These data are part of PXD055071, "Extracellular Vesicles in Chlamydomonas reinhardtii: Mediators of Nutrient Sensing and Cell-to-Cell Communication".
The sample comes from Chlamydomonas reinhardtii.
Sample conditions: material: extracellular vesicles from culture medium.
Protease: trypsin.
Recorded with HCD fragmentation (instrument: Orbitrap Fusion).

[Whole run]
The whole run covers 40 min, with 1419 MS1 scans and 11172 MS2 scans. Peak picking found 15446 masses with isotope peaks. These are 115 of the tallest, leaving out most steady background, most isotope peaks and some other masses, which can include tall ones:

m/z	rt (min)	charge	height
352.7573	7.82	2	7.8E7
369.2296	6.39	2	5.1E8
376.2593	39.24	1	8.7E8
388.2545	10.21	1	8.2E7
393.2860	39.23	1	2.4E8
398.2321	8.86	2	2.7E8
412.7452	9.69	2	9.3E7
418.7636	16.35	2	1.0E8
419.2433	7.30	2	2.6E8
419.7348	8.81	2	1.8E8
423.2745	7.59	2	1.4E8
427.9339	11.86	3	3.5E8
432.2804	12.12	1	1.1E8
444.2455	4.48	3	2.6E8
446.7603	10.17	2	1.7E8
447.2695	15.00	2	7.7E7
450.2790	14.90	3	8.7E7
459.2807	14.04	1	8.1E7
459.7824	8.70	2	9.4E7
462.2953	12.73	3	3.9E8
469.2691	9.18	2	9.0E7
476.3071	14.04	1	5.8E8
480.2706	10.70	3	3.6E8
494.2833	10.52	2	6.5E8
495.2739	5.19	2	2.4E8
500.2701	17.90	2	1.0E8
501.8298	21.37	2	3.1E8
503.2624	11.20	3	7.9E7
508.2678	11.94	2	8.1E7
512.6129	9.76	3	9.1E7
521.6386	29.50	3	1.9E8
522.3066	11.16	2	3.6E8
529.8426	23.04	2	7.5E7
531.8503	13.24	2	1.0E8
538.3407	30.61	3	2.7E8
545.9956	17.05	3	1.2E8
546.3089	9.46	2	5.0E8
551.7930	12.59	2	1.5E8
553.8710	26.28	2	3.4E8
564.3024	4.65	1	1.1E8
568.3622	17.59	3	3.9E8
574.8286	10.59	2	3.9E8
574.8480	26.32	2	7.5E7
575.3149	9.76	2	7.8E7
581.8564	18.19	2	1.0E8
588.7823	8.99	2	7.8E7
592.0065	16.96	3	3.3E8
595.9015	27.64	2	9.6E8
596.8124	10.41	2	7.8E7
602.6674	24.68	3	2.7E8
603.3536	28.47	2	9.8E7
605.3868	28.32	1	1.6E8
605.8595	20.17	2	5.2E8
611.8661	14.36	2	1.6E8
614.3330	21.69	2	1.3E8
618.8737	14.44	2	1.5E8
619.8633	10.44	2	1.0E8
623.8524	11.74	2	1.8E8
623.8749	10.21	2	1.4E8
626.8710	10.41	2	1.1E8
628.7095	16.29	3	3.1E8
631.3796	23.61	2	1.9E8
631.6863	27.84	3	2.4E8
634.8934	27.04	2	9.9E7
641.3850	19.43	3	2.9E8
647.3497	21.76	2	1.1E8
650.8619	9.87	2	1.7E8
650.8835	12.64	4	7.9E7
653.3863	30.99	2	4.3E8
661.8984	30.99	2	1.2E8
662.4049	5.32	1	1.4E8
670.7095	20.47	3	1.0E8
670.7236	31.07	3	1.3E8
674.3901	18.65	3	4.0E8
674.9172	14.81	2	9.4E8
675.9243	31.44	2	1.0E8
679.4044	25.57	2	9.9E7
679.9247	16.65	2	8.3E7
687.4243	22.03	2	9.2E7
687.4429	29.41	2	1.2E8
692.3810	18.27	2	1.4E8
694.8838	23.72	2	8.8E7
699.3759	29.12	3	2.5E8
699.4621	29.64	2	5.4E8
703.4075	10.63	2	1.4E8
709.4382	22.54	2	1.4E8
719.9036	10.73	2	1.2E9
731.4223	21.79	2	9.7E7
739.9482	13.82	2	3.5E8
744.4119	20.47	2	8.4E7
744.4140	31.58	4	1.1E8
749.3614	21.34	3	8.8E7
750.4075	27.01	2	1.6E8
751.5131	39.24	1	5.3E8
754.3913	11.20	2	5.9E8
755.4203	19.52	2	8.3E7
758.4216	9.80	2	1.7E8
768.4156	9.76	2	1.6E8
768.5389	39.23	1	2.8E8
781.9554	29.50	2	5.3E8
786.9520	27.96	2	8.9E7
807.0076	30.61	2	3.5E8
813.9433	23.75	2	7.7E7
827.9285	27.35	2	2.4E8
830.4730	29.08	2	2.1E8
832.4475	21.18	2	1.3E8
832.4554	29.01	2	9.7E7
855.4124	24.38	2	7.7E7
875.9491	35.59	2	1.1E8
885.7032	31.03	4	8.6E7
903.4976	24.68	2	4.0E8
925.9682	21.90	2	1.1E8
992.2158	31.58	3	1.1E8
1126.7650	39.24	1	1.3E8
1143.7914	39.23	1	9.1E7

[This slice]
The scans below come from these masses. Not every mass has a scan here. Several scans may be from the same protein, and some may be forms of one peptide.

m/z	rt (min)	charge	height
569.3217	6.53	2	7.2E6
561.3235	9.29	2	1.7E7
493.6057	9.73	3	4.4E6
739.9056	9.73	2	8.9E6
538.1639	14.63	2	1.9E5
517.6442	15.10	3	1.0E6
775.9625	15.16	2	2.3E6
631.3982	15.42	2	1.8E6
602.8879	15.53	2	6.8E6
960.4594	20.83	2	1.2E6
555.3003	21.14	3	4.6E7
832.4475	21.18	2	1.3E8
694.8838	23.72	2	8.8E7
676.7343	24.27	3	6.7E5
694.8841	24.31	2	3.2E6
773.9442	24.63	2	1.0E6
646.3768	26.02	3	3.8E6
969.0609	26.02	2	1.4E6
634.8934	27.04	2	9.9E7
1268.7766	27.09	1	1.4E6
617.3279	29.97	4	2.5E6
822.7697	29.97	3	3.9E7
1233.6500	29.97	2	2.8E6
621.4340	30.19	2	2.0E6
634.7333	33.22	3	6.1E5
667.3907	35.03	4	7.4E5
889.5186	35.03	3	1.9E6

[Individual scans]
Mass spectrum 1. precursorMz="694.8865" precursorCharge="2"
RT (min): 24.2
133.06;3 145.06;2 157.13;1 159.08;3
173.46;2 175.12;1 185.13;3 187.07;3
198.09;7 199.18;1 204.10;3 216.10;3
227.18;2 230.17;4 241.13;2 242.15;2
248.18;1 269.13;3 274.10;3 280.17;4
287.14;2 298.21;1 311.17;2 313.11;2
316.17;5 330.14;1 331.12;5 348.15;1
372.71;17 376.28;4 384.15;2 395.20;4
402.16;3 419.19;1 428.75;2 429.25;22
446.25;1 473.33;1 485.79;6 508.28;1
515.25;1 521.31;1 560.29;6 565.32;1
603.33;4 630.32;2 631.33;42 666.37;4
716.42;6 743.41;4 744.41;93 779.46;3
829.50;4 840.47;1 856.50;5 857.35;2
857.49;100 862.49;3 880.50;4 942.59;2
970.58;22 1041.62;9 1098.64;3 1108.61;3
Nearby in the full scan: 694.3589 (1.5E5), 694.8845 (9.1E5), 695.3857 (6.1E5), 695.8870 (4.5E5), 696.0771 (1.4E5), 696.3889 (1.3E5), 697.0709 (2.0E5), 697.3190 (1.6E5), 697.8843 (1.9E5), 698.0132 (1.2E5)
What each peak is: 133.06 y1 | 145.06 int GS | 157.13 int AL-CO | 159.08 int SA | 185.13 int AL | 187.07 y2-NH3 | 198.09 int TN-H2O | 199.18 int LL-CO | 204.10 y2 | 216.10 int TN | 227.18 int LL | 230.17 whole tag | 242.15 int LAG | 269.13 int TNA-H2O | 274.10 y3-NH3 | 287.14 int TNA | 298.21 int ALL | 330.14 y4-H2O | 331.12 y4-NH3 | 348.15 y4 | 402.16 y5-NH3 | 419.19 y5 | 446.25 b2 | 515.25 y6-NH3 | 560.29 b3 | 603.33 a4 | 631.33 b4 | 716.42 a5 | 744.41 b5 | 829.50 a6 | 840.47 b6-NH3 | 857.49 b6 | 970.58 b7 | 1041.62 b8 | 1098.64 b9
Best match: (tmt)-DTNALLLAGSAN
Match confidence: almost certain, 99%

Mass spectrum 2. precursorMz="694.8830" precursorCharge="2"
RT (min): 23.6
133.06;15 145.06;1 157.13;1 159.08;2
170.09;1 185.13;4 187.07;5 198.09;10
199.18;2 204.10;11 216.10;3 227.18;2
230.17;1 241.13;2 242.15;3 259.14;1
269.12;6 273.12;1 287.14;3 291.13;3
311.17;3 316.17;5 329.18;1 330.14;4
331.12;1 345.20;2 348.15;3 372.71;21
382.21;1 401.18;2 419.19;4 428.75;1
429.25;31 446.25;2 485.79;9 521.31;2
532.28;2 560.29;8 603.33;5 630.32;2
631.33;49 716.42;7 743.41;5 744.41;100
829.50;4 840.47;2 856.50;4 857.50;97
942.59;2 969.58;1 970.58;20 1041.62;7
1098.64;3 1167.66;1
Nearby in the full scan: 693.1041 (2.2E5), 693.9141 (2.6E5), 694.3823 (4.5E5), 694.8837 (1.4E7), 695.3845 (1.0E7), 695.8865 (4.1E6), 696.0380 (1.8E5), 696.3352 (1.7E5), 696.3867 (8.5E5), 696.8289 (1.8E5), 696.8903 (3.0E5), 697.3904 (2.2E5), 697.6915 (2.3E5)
Same precursor as scan 1. The peaks in common include scan 1's b6, b7, b8, b9, y1, y2, y4 and y5.
What each peak is: 133.06 y1 | 145.06 int GS | 157.13 int AL-CO | 159.08 int SA | 185.13 int AL | 187.07 y2-NH3 | 198.09 int TN-H2O | 199.18 int LL-CO | 204.10 y2 | 216.10 int TN | 227.18 int LL | 230.17 whole tag | 242.15 int LAG | 269.12 int TNA-H2O | 273.12 y3-H2O | 287.14 int TNA | 291.13 y3 | 329.18 int LAGS | 330.14 y4-H2O | 345.20 b1 | 348.15 y4 | 401.18 y5-H2O | 419.19 y5 | 446.25 b2 | 532.28 y6 | 560.29 b3 | 603.33 a4 | 631.33 b4 | 716.42 a5 | 744.41 b5 | 829.50 a6 | 840.47 b6-NH3 | 857.50 b6 | 942.59 a7 | 970.58 b7 | 1041.62 b8 | 1098.64 b9 | 1167.66 b10-H2O
Best match: (tmt)-DTNALLLAGSAN
Match confidence: almost certain, 99%

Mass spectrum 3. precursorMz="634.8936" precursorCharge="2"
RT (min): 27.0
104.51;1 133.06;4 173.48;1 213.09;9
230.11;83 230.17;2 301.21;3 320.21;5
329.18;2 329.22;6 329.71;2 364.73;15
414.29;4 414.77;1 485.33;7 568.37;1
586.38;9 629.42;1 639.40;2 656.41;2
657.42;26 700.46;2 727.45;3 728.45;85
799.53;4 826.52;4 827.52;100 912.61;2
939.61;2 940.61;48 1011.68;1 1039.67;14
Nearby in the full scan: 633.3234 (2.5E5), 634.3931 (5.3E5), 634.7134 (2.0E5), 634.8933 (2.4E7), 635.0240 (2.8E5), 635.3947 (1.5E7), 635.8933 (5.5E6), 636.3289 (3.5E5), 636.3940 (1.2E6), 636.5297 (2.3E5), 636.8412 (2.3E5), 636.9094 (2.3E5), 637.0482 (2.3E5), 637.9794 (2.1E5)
What each peak is: 133.06 y1 | 213.09 y2-NH3 | 230.11 y2 | 301.21 b1 | 414.29 b2 | 485.33 b3 | 568.37 b4-H2O | 586.38 b4 | 629.42 a5 | 639.40 b5-H2O | 657.42 b5 | 700.46 a6 | 728.45 b6 | 799.53 a7 | 827.52 b7 | 912.61 a8 | 940.61 b8 | 1011.68 a9 | 1039.67 b9
Best match: (tmt)-ALATAAVIVPN
Match confidence: almost certain, 99%

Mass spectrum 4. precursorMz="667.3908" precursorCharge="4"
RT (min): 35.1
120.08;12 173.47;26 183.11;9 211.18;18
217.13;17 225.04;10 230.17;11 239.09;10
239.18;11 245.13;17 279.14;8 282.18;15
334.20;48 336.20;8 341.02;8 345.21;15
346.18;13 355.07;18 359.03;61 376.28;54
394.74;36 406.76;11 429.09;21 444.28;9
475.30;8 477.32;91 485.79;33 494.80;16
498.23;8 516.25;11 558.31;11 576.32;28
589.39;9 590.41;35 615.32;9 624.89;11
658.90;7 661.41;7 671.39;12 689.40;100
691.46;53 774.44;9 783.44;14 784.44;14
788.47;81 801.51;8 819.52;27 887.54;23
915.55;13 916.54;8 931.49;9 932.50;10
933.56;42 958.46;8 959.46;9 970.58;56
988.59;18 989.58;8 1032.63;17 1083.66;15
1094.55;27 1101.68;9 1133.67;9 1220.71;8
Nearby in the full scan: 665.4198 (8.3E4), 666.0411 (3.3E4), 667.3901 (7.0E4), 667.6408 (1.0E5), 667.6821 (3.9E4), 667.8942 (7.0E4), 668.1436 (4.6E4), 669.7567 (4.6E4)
What each peak is: 120.08 F immonium | 217.13 int PF-CO | 230.17 whole tag | 245.13 int PF | 346.18 int PFT | 376.28 y1 | 477.32 y2 | 558.31 b4-H2O | 576.32 b4 | 590.41 y3 | 661.41 a5 | 671.39 b5-H2O | 689.40 b5 | 691.46 y4 | 774.44 y13-H2O++ | 783.44 y13++ | 788.47 b6 | 801.51 y6-H2O | 819.52 y6 | 887.54 b7 | 915.55 y7-H2O | 916.54 y7-NH3 | 933.56 y7 | 970.58 b8-H2O | 988.59 b8 | 989.58 y17++ | 1032.63 y8 | 1083.66 b9-H2O | 1101.68 b9 | 1133.67 y9 | 1220.71 y10
Best match: (tmt)-SATSIVVTLPFTSTVNGATLTK(tmt)
Match confidence: almost certain, 99%

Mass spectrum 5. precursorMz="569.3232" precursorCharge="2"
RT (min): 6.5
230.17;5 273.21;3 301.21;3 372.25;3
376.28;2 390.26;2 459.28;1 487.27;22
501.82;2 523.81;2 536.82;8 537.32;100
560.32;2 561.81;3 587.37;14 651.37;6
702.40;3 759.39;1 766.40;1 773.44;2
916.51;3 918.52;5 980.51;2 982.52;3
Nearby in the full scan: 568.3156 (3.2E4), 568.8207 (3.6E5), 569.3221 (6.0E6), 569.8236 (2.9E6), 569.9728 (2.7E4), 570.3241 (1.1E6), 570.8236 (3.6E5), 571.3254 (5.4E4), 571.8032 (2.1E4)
What each peak is: 230.17 whole tag | 273.21 a1 | 301.21 b1 | 372.25 b2 | 376.28 y1 | 459.28 a3 | 487.27 b3 | 537.32 precursor-CH4SO++ | 560.32 precursor-H2O++ | 587.37 y4-CH4SO | 651.37 y4 | 702.40 y5-CH4SO | 766.40 y5 | 773.44 y6-CH4SO
Best match: (tmt)-AAN(deam)GAM(ox)K(tmt)
Match confidence: almost certain, 98%

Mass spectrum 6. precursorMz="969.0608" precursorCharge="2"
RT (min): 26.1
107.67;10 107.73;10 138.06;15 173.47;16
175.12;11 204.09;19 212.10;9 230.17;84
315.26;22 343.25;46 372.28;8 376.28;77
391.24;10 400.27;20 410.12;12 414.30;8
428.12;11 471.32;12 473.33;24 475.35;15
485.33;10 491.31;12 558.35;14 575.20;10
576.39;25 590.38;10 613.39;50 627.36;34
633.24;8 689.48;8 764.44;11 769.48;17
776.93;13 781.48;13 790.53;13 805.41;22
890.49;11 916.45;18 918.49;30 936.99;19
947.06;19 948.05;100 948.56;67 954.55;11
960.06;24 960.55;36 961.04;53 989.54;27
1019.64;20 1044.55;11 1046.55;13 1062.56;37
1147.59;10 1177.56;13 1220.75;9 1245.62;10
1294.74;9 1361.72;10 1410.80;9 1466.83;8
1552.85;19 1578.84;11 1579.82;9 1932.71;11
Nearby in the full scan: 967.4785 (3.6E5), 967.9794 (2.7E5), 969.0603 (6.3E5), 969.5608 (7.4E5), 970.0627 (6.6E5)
What each peak is: 230.17 whole tag | 372.28 a2 | 376.28 y1 | 400.27 b2 | 471.32 b3 | 475.35 y2 | 558.35 b4 | 576.39 y3 | 689.48 y4 | 790.53 y5 | 805.41 b6 | 918.49 b7 | 960.06 precursor-H2O++ | 960.55 precursor-NH3++ | 961.04 precursor-NH3++ M+1 | 989.54 b8 | 1019.64 y8 | 1046.55 b9 | 1147.59 b10 | 1361.72 b12 | 1466.83 y12
Best match: (tmt)-GLASC(cam)SLAGTTLTVK(tmt)
Match confidence: almost certain, 98%

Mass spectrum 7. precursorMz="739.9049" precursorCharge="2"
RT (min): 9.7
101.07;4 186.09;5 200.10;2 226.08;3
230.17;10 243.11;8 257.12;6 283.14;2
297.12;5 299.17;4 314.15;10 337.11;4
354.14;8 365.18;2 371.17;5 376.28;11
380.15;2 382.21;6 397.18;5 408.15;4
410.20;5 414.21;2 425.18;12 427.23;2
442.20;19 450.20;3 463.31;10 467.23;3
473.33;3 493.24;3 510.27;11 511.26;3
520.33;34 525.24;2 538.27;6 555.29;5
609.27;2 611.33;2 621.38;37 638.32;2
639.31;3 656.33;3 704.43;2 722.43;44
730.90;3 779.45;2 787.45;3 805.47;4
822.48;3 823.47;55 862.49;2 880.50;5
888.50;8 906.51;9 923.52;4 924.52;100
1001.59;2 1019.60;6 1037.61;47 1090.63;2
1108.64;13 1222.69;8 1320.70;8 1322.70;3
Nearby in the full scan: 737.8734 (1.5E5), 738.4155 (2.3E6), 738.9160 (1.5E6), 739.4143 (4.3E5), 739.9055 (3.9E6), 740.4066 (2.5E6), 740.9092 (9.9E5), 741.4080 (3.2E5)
What each peak is: 101.07 a2 | 186.09 int NA | 200.10 int AQ | 230.17 whole tag | 243.11 int QN | 257.12 b3 | 299.17 int NAL | 314.15 int AQN | 354.14 b4-NH3 | 371.17 b4 | 376.28 y1 | 414.21 a5 | 425.18 b5-NH3 | 427.23 int QNAL | 442.20 b5 | 463.31 y2 | 520.33 y3 | 538.27 b6-NH3 | 555.29 b6 | 621.38 y4 | 638.32 b7-H2O | 639.31 b7-NH3 | 656.33 b7 | 722.43 y5 | 730.90 precursor-H2O++ | 805.47 y6-H2O | 823.47 y6 | 906.51 y7-H2O | 924.52 y7 | 1019.60 y8-H2O | 1037.61 y8 | 1090.63 y9-H2O | 1108.64 y9 | 1222.69 y10
Best match: GAQNALTTTTGSK(tmt)
Match confidence: almost certain, 99%

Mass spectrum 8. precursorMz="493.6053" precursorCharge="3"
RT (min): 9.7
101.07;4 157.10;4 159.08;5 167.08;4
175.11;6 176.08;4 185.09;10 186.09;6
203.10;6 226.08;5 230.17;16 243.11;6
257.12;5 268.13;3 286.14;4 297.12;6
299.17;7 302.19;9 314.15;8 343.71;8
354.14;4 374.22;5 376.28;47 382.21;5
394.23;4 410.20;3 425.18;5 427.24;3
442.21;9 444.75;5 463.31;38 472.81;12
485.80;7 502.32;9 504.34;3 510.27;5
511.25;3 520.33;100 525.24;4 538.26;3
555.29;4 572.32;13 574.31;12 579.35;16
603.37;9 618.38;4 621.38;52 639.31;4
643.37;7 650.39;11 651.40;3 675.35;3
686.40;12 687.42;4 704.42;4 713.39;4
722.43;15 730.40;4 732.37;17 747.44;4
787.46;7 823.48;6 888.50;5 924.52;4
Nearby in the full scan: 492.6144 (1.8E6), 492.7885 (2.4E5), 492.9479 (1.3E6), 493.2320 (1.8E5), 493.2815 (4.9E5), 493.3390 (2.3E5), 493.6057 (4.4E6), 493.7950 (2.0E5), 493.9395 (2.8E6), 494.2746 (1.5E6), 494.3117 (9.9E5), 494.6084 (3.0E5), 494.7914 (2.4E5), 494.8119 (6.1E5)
The same neutral mass as scan 7, in a different charge state and at about the same time. Shared peaks include that scan's b6, y1, y2, y3, y4, y5, y6 and y7.
What each peak is: 101.07 a2 | 159.08 int TG | 185.09 int TT-H2O | 186.09 int NA | 203.10 int TT | 230.17 whole tag | 243.11 int QN | 257.12 b3 | 299.17 int NAL | 302.19 y4-H2O++ | 314.15 int AQN | 354.14 b4-NH3 | 376.28 y1 | 425.18 b5-NH3 | 442.21 b5 | 463.31 y2 | 502.32 y3-H2O | 520.33 y3 | 538.26 b6-NH3 | 555.29 b6 | 603.37 y4-H2O | 621.38 y4 | 639.31 b7-NH3 | 704.42 y5-H2O | 722.43 y5 | 823.48 y6 | 924.52 y7
Best match: GAQNALTTTTGSK(tmt)
Match confidence: almost certain, 99%

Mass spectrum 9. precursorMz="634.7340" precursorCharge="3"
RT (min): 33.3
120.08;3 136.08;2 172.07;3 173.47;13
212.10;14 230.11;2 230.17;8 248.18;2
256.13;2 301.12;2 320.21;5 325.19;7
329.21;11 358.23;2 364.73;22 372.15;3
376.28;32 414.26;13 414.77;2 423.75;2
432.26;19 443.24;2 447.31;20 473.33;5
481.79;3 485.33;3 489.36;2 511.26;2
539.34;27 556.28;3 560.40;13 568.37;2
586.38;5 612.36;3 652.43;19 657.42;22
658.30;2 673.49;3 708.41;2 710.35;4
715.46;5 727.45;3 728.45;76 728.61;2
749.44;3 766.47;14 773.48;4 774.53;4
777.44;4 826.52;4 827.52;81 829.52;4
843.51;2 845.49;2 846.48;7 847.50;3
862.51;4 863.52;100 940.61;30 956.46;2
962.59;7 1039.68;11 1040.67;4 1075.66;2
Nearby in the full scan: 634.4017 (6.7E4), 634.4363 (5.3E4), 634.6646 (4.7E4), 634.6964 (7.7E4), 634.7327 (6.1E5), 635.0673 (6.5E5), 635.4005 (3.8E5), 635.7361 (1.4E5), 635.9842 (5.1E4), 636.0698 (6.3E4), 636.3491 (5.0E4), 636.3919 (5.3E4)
Relative to scan 3, this peptide measures about 633.41 Da heavier. Recurring here: scan 3's b3, b4, b5, b6, b7, b8 and b9. Shifted by that mass: that scan's y1 to 766.47 (y4 here), y2 to 863.52 (y5 here).
What each peak is: 136.08 Y immonium | 212.10 int PN | 230.17 whole tag | 325.19 int PNL | 376.28 y1 | 423.75 y5-NH3++ | 432.26 y5++ | 481.79 y6++ | 485.33 b3 | 539.34 y2 | 568.37 b4-H2O | 586.38 b4 | 652.43 y3 | 657.42 b5 | 728.45 b6 | 749.44 y4-NH3 | 766.47 y4 | 827.52 b7 | 863.52 y5 | 940.61 b8 | 962.59 y6 | 1039.68 b9
Best match: (tmt)-ALATAAVIVPNLYK(tmt)
Match confidence: almost certain, 99%

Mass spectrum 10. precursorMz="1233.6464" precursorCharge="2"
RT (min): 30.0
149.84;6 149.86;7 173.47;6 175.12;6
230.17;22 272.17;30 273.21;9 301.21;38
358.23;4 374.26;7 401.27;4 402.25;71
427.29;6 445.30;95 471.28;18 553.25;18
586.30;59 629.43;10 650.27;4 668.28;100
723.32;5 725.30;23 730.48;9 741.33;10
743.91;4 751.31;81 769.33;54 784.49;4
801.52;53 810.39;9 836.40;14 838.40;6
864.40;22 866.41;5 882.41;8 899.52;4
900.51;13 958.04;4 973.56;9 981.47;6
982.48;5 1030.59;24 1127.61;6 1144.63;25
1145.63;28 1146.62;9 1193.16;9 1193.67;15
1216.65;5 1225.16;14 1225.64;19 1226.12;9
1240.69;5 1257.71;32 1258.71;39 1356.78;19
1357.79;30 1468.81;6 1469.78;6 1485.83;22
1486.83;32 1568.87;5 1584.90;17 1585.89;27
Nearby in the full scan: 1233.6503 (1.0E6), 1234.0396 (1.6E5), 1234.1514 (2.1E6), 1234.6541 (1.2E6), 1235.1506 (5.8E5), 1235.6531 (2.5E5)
What each peak is: 175.12 y1 | 230.17 whole tag | 272.17 y2 | 273.21 a1 | 301.21 b1 | 374.26 a2 | 402.25 b2 | 553.25 b3 | 629.43 y3 | 650.27 b4-H2O | 668.28 b4 | 730.48 y4 | 741.33 a5 | 751.31 b5-H2O | 769.33 b5 | 784.49 y5-NH3 | 801.52 y5 | 864.40 b6-H2O | 882.41 b6 | 899.52 y6-NH3 | 973.56 y7 | 981.47 b7 | 1030.59 y8 | 1127.61 y9-NH3 | 1144.63 y9 | 1145.63 y9 M+1 | 1240.69 y10-NH3 | 1257.71 y10 | 1258.71 y10 M+1 | 1356.78 y11 | 1357.79 y11 M+1 | 1468.81 y12-NH3 | 1485.83 y12 | 1486.83 y12 M+1 | 1584.90 y13 | 1585.89 y13 M+1
Best match: (tmt)-ATC(triox)DTIVEVLNGGDATK(tmt)PR
Match confidence: highly likely, 90%

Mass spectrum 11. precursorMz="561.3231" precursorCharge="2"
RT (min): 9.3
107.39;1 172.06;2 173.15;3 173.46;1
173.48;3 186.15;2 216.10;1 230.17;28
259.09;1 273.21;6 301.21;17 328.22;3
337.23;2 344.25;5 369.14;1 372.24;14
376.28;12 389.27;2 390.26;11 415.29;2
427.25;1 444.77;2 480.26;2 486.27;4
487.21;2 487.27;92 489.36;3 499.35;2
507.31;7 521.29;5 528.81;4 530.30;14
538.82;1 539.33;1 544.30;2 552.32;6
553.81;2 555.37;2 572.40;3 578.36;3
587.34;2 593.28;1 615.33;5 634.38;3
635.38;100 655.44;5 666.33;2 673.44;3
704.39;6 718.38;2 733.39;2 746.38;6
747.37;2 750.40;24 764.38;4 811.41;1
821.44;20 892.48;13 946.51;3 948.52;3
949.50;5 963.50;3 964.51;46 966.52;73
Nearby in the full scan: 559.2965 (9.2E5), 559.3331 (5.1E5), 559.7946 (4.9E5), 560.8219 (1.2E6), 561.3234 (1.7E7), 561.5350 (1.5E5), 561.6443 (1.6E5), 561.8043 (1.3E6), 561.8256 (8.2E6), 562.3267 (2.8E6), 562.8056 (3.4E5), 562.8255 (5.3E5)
Compared with scan 5, the neutral mass is about 16.00 Da lighter. The peaks in common include that scan's b1, b2, b3 and y1. Moved by the same mass: that scan's y4 to 635.38, y5 to 750.40.
What each peak is: 230.17 whole tag | 273.21 a1 | 301.21 b1 | 344.25 a2 | 372.24 b2 | 376.28 y1 | 487.27 b3 | 507.31 y2 | 544.30 b4 | 552.32 precursor-H2O++ | 578.36 y3 | 587.34 a5 | 615.33 b5 | 635.38 y4 | 718.38 a6 | 746.38 b6 | 750.40 y5 | 821.44 y6
Best match: (tmt)-AAN(deam)GAMK(tmt)
Match confidence: almost certain, 99%

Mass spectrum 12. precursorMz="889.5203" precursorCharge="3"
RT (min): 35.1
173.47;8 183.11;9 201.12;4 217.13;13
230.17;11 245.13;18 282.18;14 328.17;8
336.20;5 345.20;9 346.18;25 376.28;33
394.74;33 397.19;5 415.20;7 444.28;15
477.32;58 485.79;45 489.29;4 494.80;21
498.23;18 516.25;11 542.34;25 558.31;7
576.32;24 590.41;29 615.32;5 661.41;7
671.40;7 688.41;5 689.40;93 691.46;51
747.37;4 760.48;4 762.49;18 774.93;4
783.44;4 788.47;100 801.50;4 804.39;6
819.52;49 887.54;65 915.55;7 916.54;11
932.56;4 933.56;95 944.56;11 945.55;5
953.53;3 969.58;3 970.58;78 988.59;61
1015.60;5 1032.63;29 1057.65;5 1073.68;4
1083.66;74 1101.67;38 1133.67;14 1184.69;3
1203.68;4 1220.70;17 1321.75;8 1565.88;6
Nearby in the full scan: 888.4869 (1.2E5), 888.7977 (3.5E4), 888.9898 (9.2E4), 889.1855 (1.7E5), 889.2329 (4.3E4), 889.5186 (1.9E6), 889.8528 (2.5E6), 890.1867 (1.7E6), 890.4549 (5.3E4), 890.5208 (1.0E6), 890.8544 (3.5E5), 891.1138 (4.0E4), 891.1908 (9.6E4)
The same neutral mass as scan 4, in a different charge state and at about the same time. The peaks in common include that scan's y3, y4, y6, y7, y8, y9, y10 and y13++.
What each peak is: 183.11 int SI-H2O | 201.12 int SI | 217.13 int PF-CO | 230.17 whole tag | 245.13 int PF | 328.17 int PFT-H2O | 346.18 int PFT | 376.28 y1 | 477.32 y2 | 489.29 b3 | 558.31 b4-H2O | 576.32 b4 | 590.41 y3 | 661.41 a5 | 671.40 b5-H2O | 689.40 b5 | 691.46 y4 | 760.48 a6 | 762.49 y5 | 774.93 y13-NH3++ | 783.44 y13++ | 788.47 b6 | 801.50 y6-H2O | 819.52 y6 | 887.54 b7 | 915.55 y7-H2O | 916.54 y7-NH3 | 933.56 y7 | 970.58 b8-H2O | 988.59 b8 | 1015.60 y8-NH3 | 1032.63 y8 | 1073.68 a9 | 1083.66 b9-H2O | 1101.67 b9 | 1133.67 y9 | 1203.68 y10-NH3 | 1220.70 y10 | 1321.75 y11 | 1565.88 y13
Best match: (tmt)-SATSIVVTLPFTSTVNGATLTK(tmt)
Match confidence: almost certain, 99%

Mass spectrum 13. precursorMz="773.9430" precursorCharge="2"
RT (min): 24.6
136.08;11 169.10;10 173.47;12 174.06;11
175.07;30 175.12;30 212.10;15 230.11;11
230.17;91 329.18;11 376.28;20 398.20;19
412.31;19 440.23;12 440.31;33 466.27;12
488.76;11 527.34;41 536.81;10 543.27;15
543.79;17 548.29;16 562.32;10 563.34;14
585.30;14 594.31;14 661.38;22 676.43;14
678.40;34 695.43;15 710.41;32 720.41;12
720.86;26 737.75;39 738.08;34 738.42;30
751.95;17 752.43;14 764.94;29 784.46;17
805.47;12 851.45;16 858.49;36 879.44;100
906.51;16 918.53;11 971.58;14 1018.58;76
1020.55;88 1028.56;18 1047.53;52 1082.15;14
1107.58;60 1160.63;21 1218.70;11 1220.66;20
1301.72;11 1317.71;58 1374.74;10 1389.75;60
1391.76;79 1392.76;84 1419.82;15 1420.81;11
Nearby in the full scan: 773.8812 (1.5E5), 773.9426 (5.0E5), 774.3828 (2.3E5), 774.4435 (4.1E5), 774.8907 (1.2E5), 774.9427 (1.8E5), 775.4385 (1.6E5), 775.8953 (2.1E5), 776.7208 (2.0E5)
What each peak is: 136.08 Y immonium | 175.12 y1 | 212.10 int SAA-H2O | 230.11 int SAA | 230.17 whole tag | 412.31 a2 | 440.31 b2 | 527.34 b3 | 695.43 b5 | 764.94 precursor-H2O++ | 858.49 b6 | 971.58 b7 | 1020.55 y10 | 1107.58 y11 | 1220.66 y12 | 1301.72 b11
Best match: (tmt)-PISPAYLTSAAAR
Match confidence: almost certain, 99%

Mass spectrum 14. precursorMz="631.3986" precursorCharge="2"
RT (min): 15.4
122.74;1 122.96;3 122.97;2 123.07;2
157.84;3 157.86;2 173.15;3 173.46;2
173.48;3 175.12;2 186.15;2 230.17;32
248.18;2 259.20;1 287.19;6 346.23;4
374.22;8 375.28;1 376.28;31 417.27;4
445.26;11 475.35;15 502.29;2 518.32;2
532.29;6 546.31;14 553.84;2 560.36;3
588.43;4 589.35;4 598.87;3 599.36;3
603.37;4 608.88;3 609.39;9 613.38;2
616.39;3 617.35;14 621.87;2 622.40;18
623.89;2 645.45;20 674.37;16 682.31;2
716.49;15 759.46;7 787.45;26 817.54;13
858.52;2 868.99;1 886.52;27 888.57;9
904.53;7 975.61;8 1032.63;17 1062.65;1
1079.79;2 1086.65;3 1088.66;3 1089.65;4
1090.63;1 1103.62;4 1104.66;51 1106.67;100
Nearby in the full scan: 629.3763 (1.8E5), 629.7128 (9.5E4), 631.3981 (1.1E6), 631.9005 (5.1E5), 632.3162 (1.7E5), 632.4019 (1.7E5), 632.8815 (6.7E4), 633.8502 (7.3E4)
What each peak is: 230.17 whole tag | 259.20 a1 | 287.19 b1 | 346.23 a2 | 374.22 b2 | 376.28 y1 | 417.27 a3 | 445.26 b3 | 475.35 y2 | 518.32 a4 | 546.31 b4 | 588.43 y3 | 589.35 a5 | 617.35 b5 | 622.40 precursor-H2O++ | 645.45 y4 | 674.37 b6 | 716.49 y5 | 759.46 a7 | 787.45 b7 | 817.54 y6 | 886.52 b8 | 888.57 y7 | 975.61 y8
Best match: (tmt)-GSATAGLVK(tmt)
Match confidence: almost certain, 99%

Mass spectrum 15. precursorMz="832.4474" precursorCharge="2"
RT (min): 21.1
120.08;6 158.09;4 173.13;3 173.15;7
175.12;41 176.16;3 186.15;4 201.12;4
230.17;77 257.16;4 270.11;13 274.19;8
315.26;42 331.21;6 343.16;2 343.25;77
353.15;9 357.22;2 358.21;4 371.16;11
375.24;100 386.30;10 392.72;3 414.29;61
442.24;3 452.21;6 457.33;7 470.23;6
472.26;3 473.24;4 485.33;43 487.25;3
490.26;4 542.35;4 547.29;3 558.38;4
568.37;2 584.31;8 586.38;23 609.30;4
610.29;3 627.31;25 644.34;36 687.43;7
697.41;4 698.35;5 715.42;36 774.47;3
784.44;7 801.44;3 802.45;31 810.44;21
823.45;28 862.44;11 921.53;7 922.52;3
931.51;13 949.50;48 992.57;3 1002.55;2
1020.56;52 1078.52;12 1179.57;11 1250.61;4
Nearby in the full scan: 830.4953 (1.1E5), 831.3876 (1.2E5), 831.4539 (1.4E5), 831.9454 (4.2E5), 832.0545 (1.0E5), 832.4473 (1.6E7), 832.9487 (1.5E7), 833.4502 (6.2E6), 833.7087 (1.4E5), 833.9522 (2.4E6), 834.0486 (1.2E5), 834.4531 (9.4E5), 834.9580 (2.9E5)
What each peak is: 120.08 F immonium | 158.09 y1-NH3 | 173.13 int TV-CO | 175.12 y1 | 201.12 int TV | 230.17 whole tag | 257.16 y2-NH3 | 270.11 int PGD | 274.19 y2 | 315.26 a1 | 343.25 b1 | 357.22 y3-H2O | 358.21 y3-NH3 | 371.16 int PGDT | 375.24 y3 | 386.30 a2 | 414.29 b2 | 457.33 a3 | 470.23 int PGDTV | 472.26 y4-H2O | 473.24 y4-NH3 | 485.33 b3 | 490.26 y4 | 547.29 y5 | 558.38 a4 | 568.37 b4-H2O | 586.38 b4 | 627.31 y6-NH3 | 644.34 y6 | 687.43 a5 | 697.41 b5-H2O | 698.35 y7-NH3 | 715.42 b5 | 784.44 b6-H2O | 802.45 b6 | 823.45 precursor-H2O++ | 862.44 y8 | 931.51 b7-H2O | 992.57 a8 | 1002.55 b8-H2O | 1020.56 b8 | 1078.52 y10 | 1179.57 y11 | 1250.61 y12
Best match: (tmt)-LAATESFAPGDTVR
Match confidence: almost certain, 99%

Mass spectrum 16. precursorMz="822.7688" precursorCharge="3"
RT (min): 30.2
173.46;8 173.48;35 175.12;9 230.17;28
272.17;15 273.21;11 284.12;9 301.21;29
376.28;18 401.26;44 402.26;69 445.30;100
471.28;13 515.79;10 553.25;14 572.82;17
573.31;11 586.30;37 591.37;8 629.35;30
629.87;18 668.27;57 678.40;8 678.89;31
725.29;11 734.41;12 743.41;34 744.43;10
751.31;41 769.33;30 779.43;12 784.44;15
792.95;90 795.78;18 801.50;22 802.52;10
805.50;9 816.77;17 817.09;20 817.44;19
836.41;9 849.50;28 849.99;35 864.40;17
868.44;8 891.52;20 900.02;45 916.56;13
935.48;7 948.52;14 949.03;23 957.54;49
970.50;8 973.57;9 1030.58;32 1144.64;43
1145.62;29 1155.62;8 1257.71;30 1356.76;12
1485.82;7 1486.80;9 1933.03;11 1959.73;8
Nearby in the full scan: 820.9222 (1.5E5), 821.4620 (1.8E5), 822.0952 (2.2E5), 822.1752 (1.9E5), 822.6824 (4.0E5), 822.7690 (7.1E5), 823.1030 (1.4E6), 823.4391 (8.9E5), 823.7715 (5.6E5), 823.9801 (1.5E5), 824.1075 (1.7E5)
Same neutral mass as scan 10, in a different charge state and at about the same time. Recurring here: scan 10's y2, y5, y7, y8, y9, y10, y11 and y12.
What each peak is: 175.12 y1 | 230.17 whole tag | 272.17 y2 | 273.21 a1 | 301.21 b1 | 401.26 y5++ | 402.26 b2 | 515.79 y8++ | 553.25 b3 | 572.82 y9++ | 629.35 y10++ | 668.27 b4 | 678.89 y11++ | 734.41 y12-H2O++ | 743.41 y12++ | 751.31 b5-H2O | 769.33 b5 | 784.44 y13-NH3++ | 792.95 y13++ | 801.50 y5 | 816.77 precursor-H2O+++ | 817.09 precursor-NH3+++ | 849.50 y14++ | 864.40 b6-H2O | 891.52 y15-NH3++ | 900.02 y15++ | 948.52 y16-H2O++ | 949.03 y16-NH3++ | 957.54 y16++ | 973.57 y7 | 1030.58 y8 | 1144.64 y9 | 1257.71 y10 | 1356.76 y11 | 1485.82 y12
Best match: (tmt)-ATC(triox)DTIVEVLNGGDATK(tmt)PR
Match confidence: highly likely, 90%

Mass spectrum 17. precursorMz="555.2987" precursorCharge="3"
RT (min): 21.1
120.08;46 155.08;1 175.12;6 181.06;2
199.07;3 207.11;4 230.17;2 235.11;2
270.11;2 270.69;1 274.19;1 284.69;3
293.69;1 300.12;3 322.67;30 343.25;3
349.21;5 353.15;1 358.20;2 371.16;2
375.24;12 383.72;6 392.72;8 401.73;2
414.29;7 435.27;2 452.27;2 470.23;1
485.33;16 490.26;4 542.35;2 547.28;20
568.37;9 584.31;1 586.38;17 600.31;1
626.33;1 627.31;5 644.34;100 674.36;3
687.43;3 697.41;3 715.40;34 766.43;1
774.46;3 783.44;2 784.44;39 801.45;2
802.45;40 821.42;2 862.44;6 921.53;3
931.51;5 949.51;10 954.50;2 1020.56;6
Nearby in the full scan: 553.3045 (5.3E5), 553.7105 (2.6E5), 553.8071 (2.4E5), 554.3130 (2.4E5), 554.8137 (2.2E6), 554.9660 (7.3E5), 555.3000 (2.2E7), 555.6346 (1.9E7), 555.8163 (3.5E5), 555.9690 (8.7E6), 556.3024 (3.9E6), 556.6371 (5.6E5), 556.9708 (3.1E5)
The same neutral mass as scan 15, at another charge and at about the same time. Recurring here: scan 15's b8, y1, y2, y3, y4, y5, y6 and y8.
What each peak is: 120.08 F immonium | 155.08 int PG | 175.12 y1 | 207.11 int SF-CO | 230.17 whole tag | 235.11 int SF | 270.11 int PGD | 274.19 y2 | 322.67 y6++ | 343.25 b1 | 371.16 int PGDT | 375.24 y3 | 414.29 b2 | 470.23 int PGDTV | 485.33 b3 | 490.26 y4 | 547.28 y5 | 568.37 b4-H2O | 586.38 b4 | 626.33 y6-H2O | 627.31 y6-NH3 | 644.34 y6 | 697.41 b5-H2O | 774.46 a6 | 784.44 b6-H2O | 802.45 b6 | 862.44 y8 | 931.51 b7-H2O | 1020.56 b8
Best match: (tmt)-LAATESFAPGDTVR
Match confidence: almost certain, 99%

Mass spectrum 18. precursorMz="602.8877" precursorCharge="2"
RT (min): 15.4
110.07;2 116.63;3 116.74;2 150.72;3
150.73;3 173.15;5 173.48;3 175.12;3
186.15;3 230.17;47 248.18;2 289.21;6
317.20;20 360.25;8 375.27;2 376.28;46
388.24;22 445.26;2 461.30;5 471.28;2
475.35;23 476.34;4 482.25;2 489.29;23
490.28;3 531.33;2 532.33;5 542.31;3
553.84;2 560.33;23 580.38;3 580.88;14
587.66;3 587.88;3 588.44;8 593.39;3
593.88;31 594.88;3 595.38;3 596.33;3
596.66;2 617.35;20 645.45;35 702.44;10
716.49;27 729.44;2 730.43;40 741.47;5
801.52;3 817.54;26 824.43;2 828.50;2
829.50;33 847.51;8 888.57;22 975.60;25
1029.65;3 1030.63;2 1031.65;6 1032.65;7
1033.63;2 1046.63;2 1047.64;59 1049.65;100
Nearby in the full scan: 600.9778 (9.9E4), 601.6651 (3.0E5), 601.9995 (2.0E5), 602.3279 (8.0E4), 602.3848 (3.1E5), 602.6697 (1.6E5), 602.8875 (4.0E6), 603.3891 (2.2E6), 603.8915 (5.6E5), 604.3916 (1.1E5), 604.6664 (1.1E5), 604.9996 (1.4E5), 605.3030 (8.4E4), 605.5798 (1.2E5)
Compared with scan 14, the neutral mass is about 57.02 Da lighter. The peaks in common include scan 14's y1, y2, y3, y4, y5, y6 and y7. Moved by the same mass: scan 14's b2 to 317.20 (b1 here), b3 to 388.24 (b2 here), b4 to 489.29 (b3 here), b5 to 560.33 (b4 here), b6 to 617.35 (b5 here).
What each peak is: 230.17 whole tag | 289.21 a1 | 317.20 b1 | 360.25 a2 | 376.28 y1 | 388.24 b2 | 461.30 a3 | 471.28 b3-H2O | 475.35 y2 | 489.29 b3 | 532.33 a4 | 542.31 b4-H2O | 560.33 b4 | 588.44 y3 | 593.88 precursor-H2O++ | 617.35 b5 | 645.45 y4 | 702.44 a6 | 716.49 y5 | 730.43 b6 | 817.54 y6 | 829.50 b7 | 888.57 y7
Best match: (tmt)-SATAGLVK(tmt)
Match confidence: almost certain, 99%

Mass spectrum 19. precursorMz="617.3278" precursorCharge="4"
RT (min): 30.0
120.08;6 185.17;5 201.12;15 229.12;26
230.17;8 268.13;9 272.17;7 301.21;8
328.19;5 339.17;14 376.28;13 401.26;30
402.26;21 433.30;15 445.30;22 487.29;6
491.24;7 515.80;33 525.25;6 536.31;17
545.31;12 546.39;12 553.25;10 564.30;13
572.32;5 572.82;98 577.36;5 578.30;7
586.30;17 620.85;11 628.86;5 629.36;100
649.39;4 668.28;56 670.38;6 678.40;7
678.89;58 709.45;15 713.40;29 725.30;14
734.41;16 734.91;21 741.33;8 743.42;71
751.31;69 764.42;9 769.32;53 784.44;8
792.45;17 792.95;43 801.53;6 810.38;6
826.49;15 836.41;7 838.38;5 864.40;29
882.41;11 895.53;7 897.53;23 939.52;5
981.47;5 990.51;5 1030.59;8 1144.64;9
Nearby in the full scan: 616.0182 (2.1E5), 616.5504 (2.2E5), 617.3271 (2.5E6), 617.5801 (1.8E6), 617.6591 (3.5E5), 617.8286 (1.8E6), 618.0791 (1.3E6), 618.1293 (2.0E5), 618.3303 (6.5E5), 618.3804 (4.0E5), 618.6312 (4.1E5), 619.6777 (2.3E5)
The same neutral mass as scan 16, in a different charge state and at about the same time. Recurring here: scan 16's y8, y8++, y9, y9++, y10++, y11++, y12++ and y13++.
What each peak is: 201.12 int VE-CO | 229.12 int VE | 230.17 whole tag | 272.17 y2 | 301.21 b1 | 328.19 int VEV | 401.26 y5++ | 402.26 b2 | 487.29 y7++ | 515.80 y8++ | 553.25 b3 | 564.30 y9-NH3++ | 572.82 y9++ | 620.85 y10-NH3++ | 629.36 y10++ | 668.28 b4 | 670.38 y11-NH3++ | 678.89 y11++ | 734.41 y12-H2O++ | 734.91 y12-NH3++ | 741.33 a5 | 743.42 y12++ | 751.31 b5-H2O | 769.32 b5 | 784.44 y13-NH3++ | 792.95 y13++ | 864.40 b6-H2O | 882.41 b6 | 981.47 b7 | 1030.59 y8 | 1144.64 y9
Best match: (tmt)-ATC(triox)DTIVEVLNGGDATK(tmt)PR
Match confidence: highly likely, 90%

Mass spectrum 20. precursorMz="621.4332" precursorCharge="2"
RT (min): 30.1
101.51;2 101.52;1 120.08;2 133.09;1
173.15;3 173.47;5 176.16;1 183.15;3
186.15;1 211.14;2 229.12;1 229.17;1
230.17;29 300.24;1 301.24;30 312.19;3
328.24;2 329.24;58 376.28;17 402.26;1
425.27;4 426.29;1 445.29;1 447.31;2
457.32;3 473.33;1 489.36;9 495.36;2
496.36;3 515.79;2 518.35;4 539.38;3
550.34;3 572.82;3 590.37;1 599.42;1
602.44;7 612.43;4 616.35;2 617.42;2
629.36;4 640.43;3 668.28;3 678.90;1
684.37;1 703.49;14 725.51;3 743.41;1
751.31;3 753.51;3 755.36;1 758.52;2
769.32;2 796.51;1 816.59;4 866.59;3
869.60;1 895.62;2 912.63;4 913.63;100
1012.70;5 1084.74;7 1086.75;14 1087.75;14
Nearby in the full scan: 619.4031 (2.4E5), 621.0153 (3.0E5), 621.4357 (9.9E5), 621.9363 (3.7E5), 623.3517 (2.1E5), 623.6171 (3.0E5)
What each peak is: 183.15 int PI-CO | 211.14 int PI | 230.17 whole tag | 301.24 a1 | 312.19 int PIT | 329.24 b1 | 376.28 y1 | 425.27 int PITL | 426.29 b2 | 457.32 y6++ | 489.36 y2 | 539.38 b3 | 602.44 y3 | 612.43 precursor-H2O++ | 640.43 b4 | 703.49 y4 | 725.51 a5 | 753.51 b5 | 866.59 b6 | 895.62 y6-H2O | 913.63 y6
Best match: (tmt)-VPITLIK(tmt)
Match confidence: almost certain, 99%

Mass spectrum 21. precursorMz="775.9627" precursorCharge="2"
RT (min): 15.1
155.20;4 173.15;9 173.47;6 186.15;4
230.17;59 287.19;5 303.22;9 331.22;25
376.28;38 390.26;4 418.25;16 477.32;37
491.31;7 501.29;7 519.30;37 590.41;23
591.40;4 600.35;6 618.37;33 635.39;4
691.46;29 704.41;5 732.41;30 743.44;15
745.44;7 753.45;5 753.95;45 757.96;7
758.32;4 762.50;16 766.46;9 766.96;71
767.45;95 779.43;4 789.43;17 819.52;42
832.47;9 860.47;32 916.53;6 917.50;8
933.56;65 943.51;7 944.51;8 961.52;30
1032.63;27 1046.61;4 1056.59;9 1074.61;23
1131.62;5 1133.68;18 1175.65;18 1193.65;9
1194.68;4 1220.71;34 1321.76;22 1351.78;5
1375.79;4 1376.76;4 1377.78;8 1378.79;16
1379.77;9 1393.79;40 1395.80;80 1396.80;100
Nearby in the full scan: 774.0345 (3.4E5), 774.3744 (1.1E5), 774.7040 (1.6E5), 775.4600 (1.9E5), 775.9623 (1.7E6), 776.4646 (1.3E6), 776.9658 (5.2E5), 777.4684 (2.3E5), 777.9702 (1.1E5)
Compared with scan 4, this peptide measures about 1115.62 Da lighter. The peaks in common include that scan's y2, y3, y4, y6, y7, y8, y9 and y10.
What each peak is: 230.17 whole tag | 303.22 a1 | 331.22 b1 | 376.28 y1 | 390.26 a2 | 418.25 b2 | 477.32 y2 | 491.31 a3 | 501.29 b3-H2O | 519.30 b3 | 590.41 y3 | 600.35 b4-H2O | 618.37 b4 | 691.46 y4 | 704.41 a5 | 732.41 b5 | 762.50 y5 | 766.96 precursor-H2O++ | 767.45 precursor-NH3++ | 789.43 b6 | 819.52 y6 | 832.47 a7 | 860.47 b7 | 916.53 y7-NH3 | 933.56 y7 | 943.51 b8-H2O | 944.51 b8-H2O M+1 | 961.52 b8 | 1032.63 y8 | 1046.61 a9 | 1056.59 b9-H2O | 1074.61 b9 | 1133.68 y9 | 1175.65 b10 | 1220.71 y10
Best match: (tmt)-TSTVNGATLTK(tmt)
Match confidence: almost certain, 99%

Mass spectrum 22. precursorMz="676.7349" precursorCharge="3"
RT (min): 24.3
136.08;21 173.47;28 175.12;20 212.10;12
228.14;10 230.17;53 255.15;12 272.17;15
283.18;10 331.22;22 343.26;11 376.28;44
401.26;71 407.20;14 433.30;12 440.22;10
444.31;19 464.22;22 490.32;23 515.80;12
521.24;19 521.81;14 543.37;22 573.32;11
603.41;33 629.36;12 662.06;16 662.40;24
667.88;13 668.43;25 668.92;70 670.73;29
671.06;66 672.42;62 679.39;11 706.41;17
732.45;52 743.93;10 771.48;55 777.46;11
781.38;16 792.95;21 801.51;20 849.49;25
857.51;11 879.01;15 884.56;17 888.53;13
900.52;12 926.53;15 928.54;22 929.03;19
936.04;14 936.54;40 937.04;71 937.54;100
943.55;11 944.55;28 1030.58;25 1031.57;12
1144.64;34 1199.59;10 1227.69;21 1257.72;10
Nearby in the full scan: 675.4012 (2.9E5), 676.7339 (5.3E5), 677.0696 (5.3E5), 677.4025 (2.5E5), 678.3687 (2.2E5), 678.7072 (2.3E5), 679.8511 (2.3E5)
Relative to scan 10, this peptide measures about 438.10 Da lighter. The peaks in common include that scan's y1, y2, y5, y8, y9 and y10. Moved by the same mass: that scan's b6 to 444.31 (b2 here), b7 to 543.37 (b3 here).
What each peak is: 175.12 y1 | 230.17 whole tag | 255.15 y2-NH3 | 272.17 y2 | 331.22 b1 | 401.26 y5++ | 444.31 b2 | 515.80 y8++ | 543.37 b3 | 629.36 y10++ | 670.73 precursor-H2O+++ | 671.06 precursor-NH3+++ | 672.42 b4 | 771.48 b5 | 792.95 y13++ | 801.51 y5 | 849.49 y14++ | 879.01 b13++ | 884.56 b6 | 1030.58 y8 | 1144.64 y9 | 1227.69 b10 | 1257.72 y10
Best match: (tmt)-TIVEVLNGGDATK(tmt)PR
Match confidence: almost certain, 99%

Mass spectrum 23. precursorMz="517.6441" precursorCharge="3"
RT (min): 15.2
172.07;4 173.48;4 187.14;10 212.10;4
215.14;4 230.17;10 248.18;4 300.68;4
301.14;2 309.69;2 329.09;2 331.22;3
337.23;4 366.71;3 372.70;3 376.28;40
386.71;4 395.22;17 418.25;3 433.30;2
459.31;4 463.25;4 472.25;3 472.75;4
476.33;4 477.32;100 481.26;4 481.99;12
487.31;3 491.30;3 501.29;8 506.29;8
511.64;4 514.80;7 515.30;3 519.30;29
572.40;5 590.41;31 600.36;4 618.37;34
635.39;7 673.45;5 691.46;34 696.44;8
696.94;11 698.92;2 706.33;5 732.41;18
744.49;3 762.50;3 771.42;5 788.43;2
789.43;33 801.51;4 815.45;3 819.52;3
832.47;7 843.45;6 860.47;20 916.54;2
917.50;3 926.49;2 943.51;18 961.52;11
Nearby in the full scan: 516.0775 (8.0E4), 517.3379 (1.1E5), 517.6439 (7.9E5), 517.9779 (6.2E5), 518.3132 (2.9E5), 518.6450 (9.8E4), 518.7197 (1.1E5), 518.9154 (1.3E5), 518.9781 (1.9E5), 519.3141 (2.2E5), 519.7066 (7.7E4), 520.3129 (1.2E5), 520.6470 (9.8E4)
Same neutral mass as scan 21, in a different charge state and at about the same time. Recurring here: that scan's b7, b8, y1, y2, y3, y4, y5 and y6.
What each peak is: 172.07 int NG | 187.14 int TL-CO | 215.14 int TL | 230.17 whole tag | 331.22 b1 | 337.23 y4-H2O++ | 376.28 y1 | 418.25 b2 | 459.31 y2-H2O | 477.32 y2 | 491.30 a3 | 501.29 b3-H2O | 511.64 precursor-H2O+++ | 519.30 b3 | 572.40 y3-H2O | 590.41 y3 | 600.36 b4-H2O | 618.37 b4 | 673.45 y4-H2O | 691.46 y4 | 732.41 b5 | 744.49 y5-H2O | 762.50 y5 | 771.42 b6-H2O | 789.43 b6 | 801.51 y6-H2O | 819.52 y6 | 832.47 a7 | 843.45 b7-NH3 | 860.47 b7 | 916.54 y7-NH3 | 943.51 b8-H2O | 961.52 b8
Best match: (tmt)-TSTVNGATLTK(tmt)
Match confidence: almost certain, 99%

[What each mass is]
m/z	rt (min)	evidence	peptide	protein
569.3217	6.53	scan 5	(tmt)-AAN(deam)GAM(ox)K(tmt)	Uncharacterized protein (A0A2K3DCH9)
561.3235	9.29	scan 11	(tmt)-AAN(deam)GAMK(tmt)	Uncharacterized protein (A0A2K3DCH9)
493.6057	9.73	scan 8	GAQNALTTTTGSK(tmt)	Uncharacterized protein (A0A2K3DCH9)
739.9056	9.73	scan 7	GAQNALTTTTGSK(tmt)	Uncharacterized protein (A0A2K3DCH9)
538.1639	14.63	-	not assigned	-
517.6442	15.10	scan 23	(tmt)-TSTVNGATLTK(tmt)	Uncharacterized protein (A0A2K3DCH9)
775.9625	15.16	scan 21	(tmt)-TSTVNGATLTK(tmt)	Uncharacterized protein (A0A2K3DCH9)
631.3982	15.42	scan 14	(tmt)-GSATAGLVK(tmt)	Uncharacterized protein (A0A2K3DCH9)
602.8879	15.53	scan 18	(tmt)-SATAGLVK(tmt)	Uncharacterized protein (A0A2K3DCH9)
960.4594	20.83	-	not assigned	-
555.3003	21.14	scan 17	(tmt)-LAATESFAPGDTVR	Uncharacterized protein (A0A2K3DCH9)
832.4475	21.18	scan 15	(tmt)-LAATESFAPGDTVR	Uncharacterized protein (A0A2K3DCH9)
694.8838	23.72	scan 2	(tmt)-DTNALLLAGSAN	Uncharacterized protein (A0A2K3DCH9)
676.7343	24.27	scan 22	(tmt)-TIVEVLNGGDATK(tmt)PR	Uncharacterized protein (A0A2K3DCH9)
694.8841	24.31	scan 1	(tmt)-DTNALLLAGSAN	Uncharacterized protein (A0A2K3DCH9)
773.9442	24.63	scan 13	(tmt)-PISPAYLTSAAAR	Uncharacterized protein (A0A2K3DCH9)
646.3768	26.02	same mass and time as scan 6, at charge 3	(tmt)-GLASC(cam)SLAGTTLTVK(tmt)	Uncharacterized protein (A0A2K3DCH9)
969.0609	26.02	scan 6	(tmt)-GLASC(cam)SLAGTTLTVK(tmt)	Uncharacterized protein (A0A2K3DCH9)
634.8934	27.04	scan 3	(tmt)-ALATAAVIVPN	Uncharacterized protein (A0A2K3DCH9)
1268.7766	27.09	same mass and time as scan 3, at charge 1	(tmt)-ALATAAVIVPN	Uncharacterized protein (A0A2K3DCH9)
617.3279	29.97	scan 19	(tmt)-ATC(triox)DTIVEVLNGGDATK(tmt)PR	Uncharacterized protein (A0A2K3DCH9)
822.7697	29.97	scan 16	(tmt)-ATC(triox)DTIVEVLNGGDATK(tmt)PR	Uncharacterized protein (A0A2K3DCH9)
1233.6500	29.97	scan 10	(tmt)-ATC(triox)DTIVEVLNGGDATK(tmt)PR	Uncharacterized protein (A0A2K3DCH9)
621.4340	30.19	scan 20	(tmt)-VPITLIK(tmt)	Uncharacterized protein (A0A2K3DCH9)
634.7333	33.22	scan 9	(tmt)-ALATAAVIVPNLYK(tmt)	Uncharacterized protein (A0A2K3DCH9)
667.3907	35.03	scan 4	(tmt)-SATSIVVTLPFTSTVNGATLTK(tmt)	Uncharacterized protein (A0A2K3DCH9)
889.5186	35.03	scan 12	(tmt)-SATSIVVTLPFTSTVNGATLTK(tmt)	Uncharacterized protein (A0A2K3DCH9)

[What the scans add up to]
- Scans 1, 2, 3, 4, 5, 6, 7, 8, 9, 10, 11, 12, 13, 14, 15, 16, 17, 18, 19, 20, 21, 22 and 23: 15 peptides of Uncharacterized protein (CHLRE_09g392867v5, A0A2K3DCH9). These scans cover residues 1057-1065, 1195-1209, 1228-1239, 1246-1259, 1360-1413, 1432-1445, 1495-1501, 1626-1632 and 1664-1676 of its 4389 residues.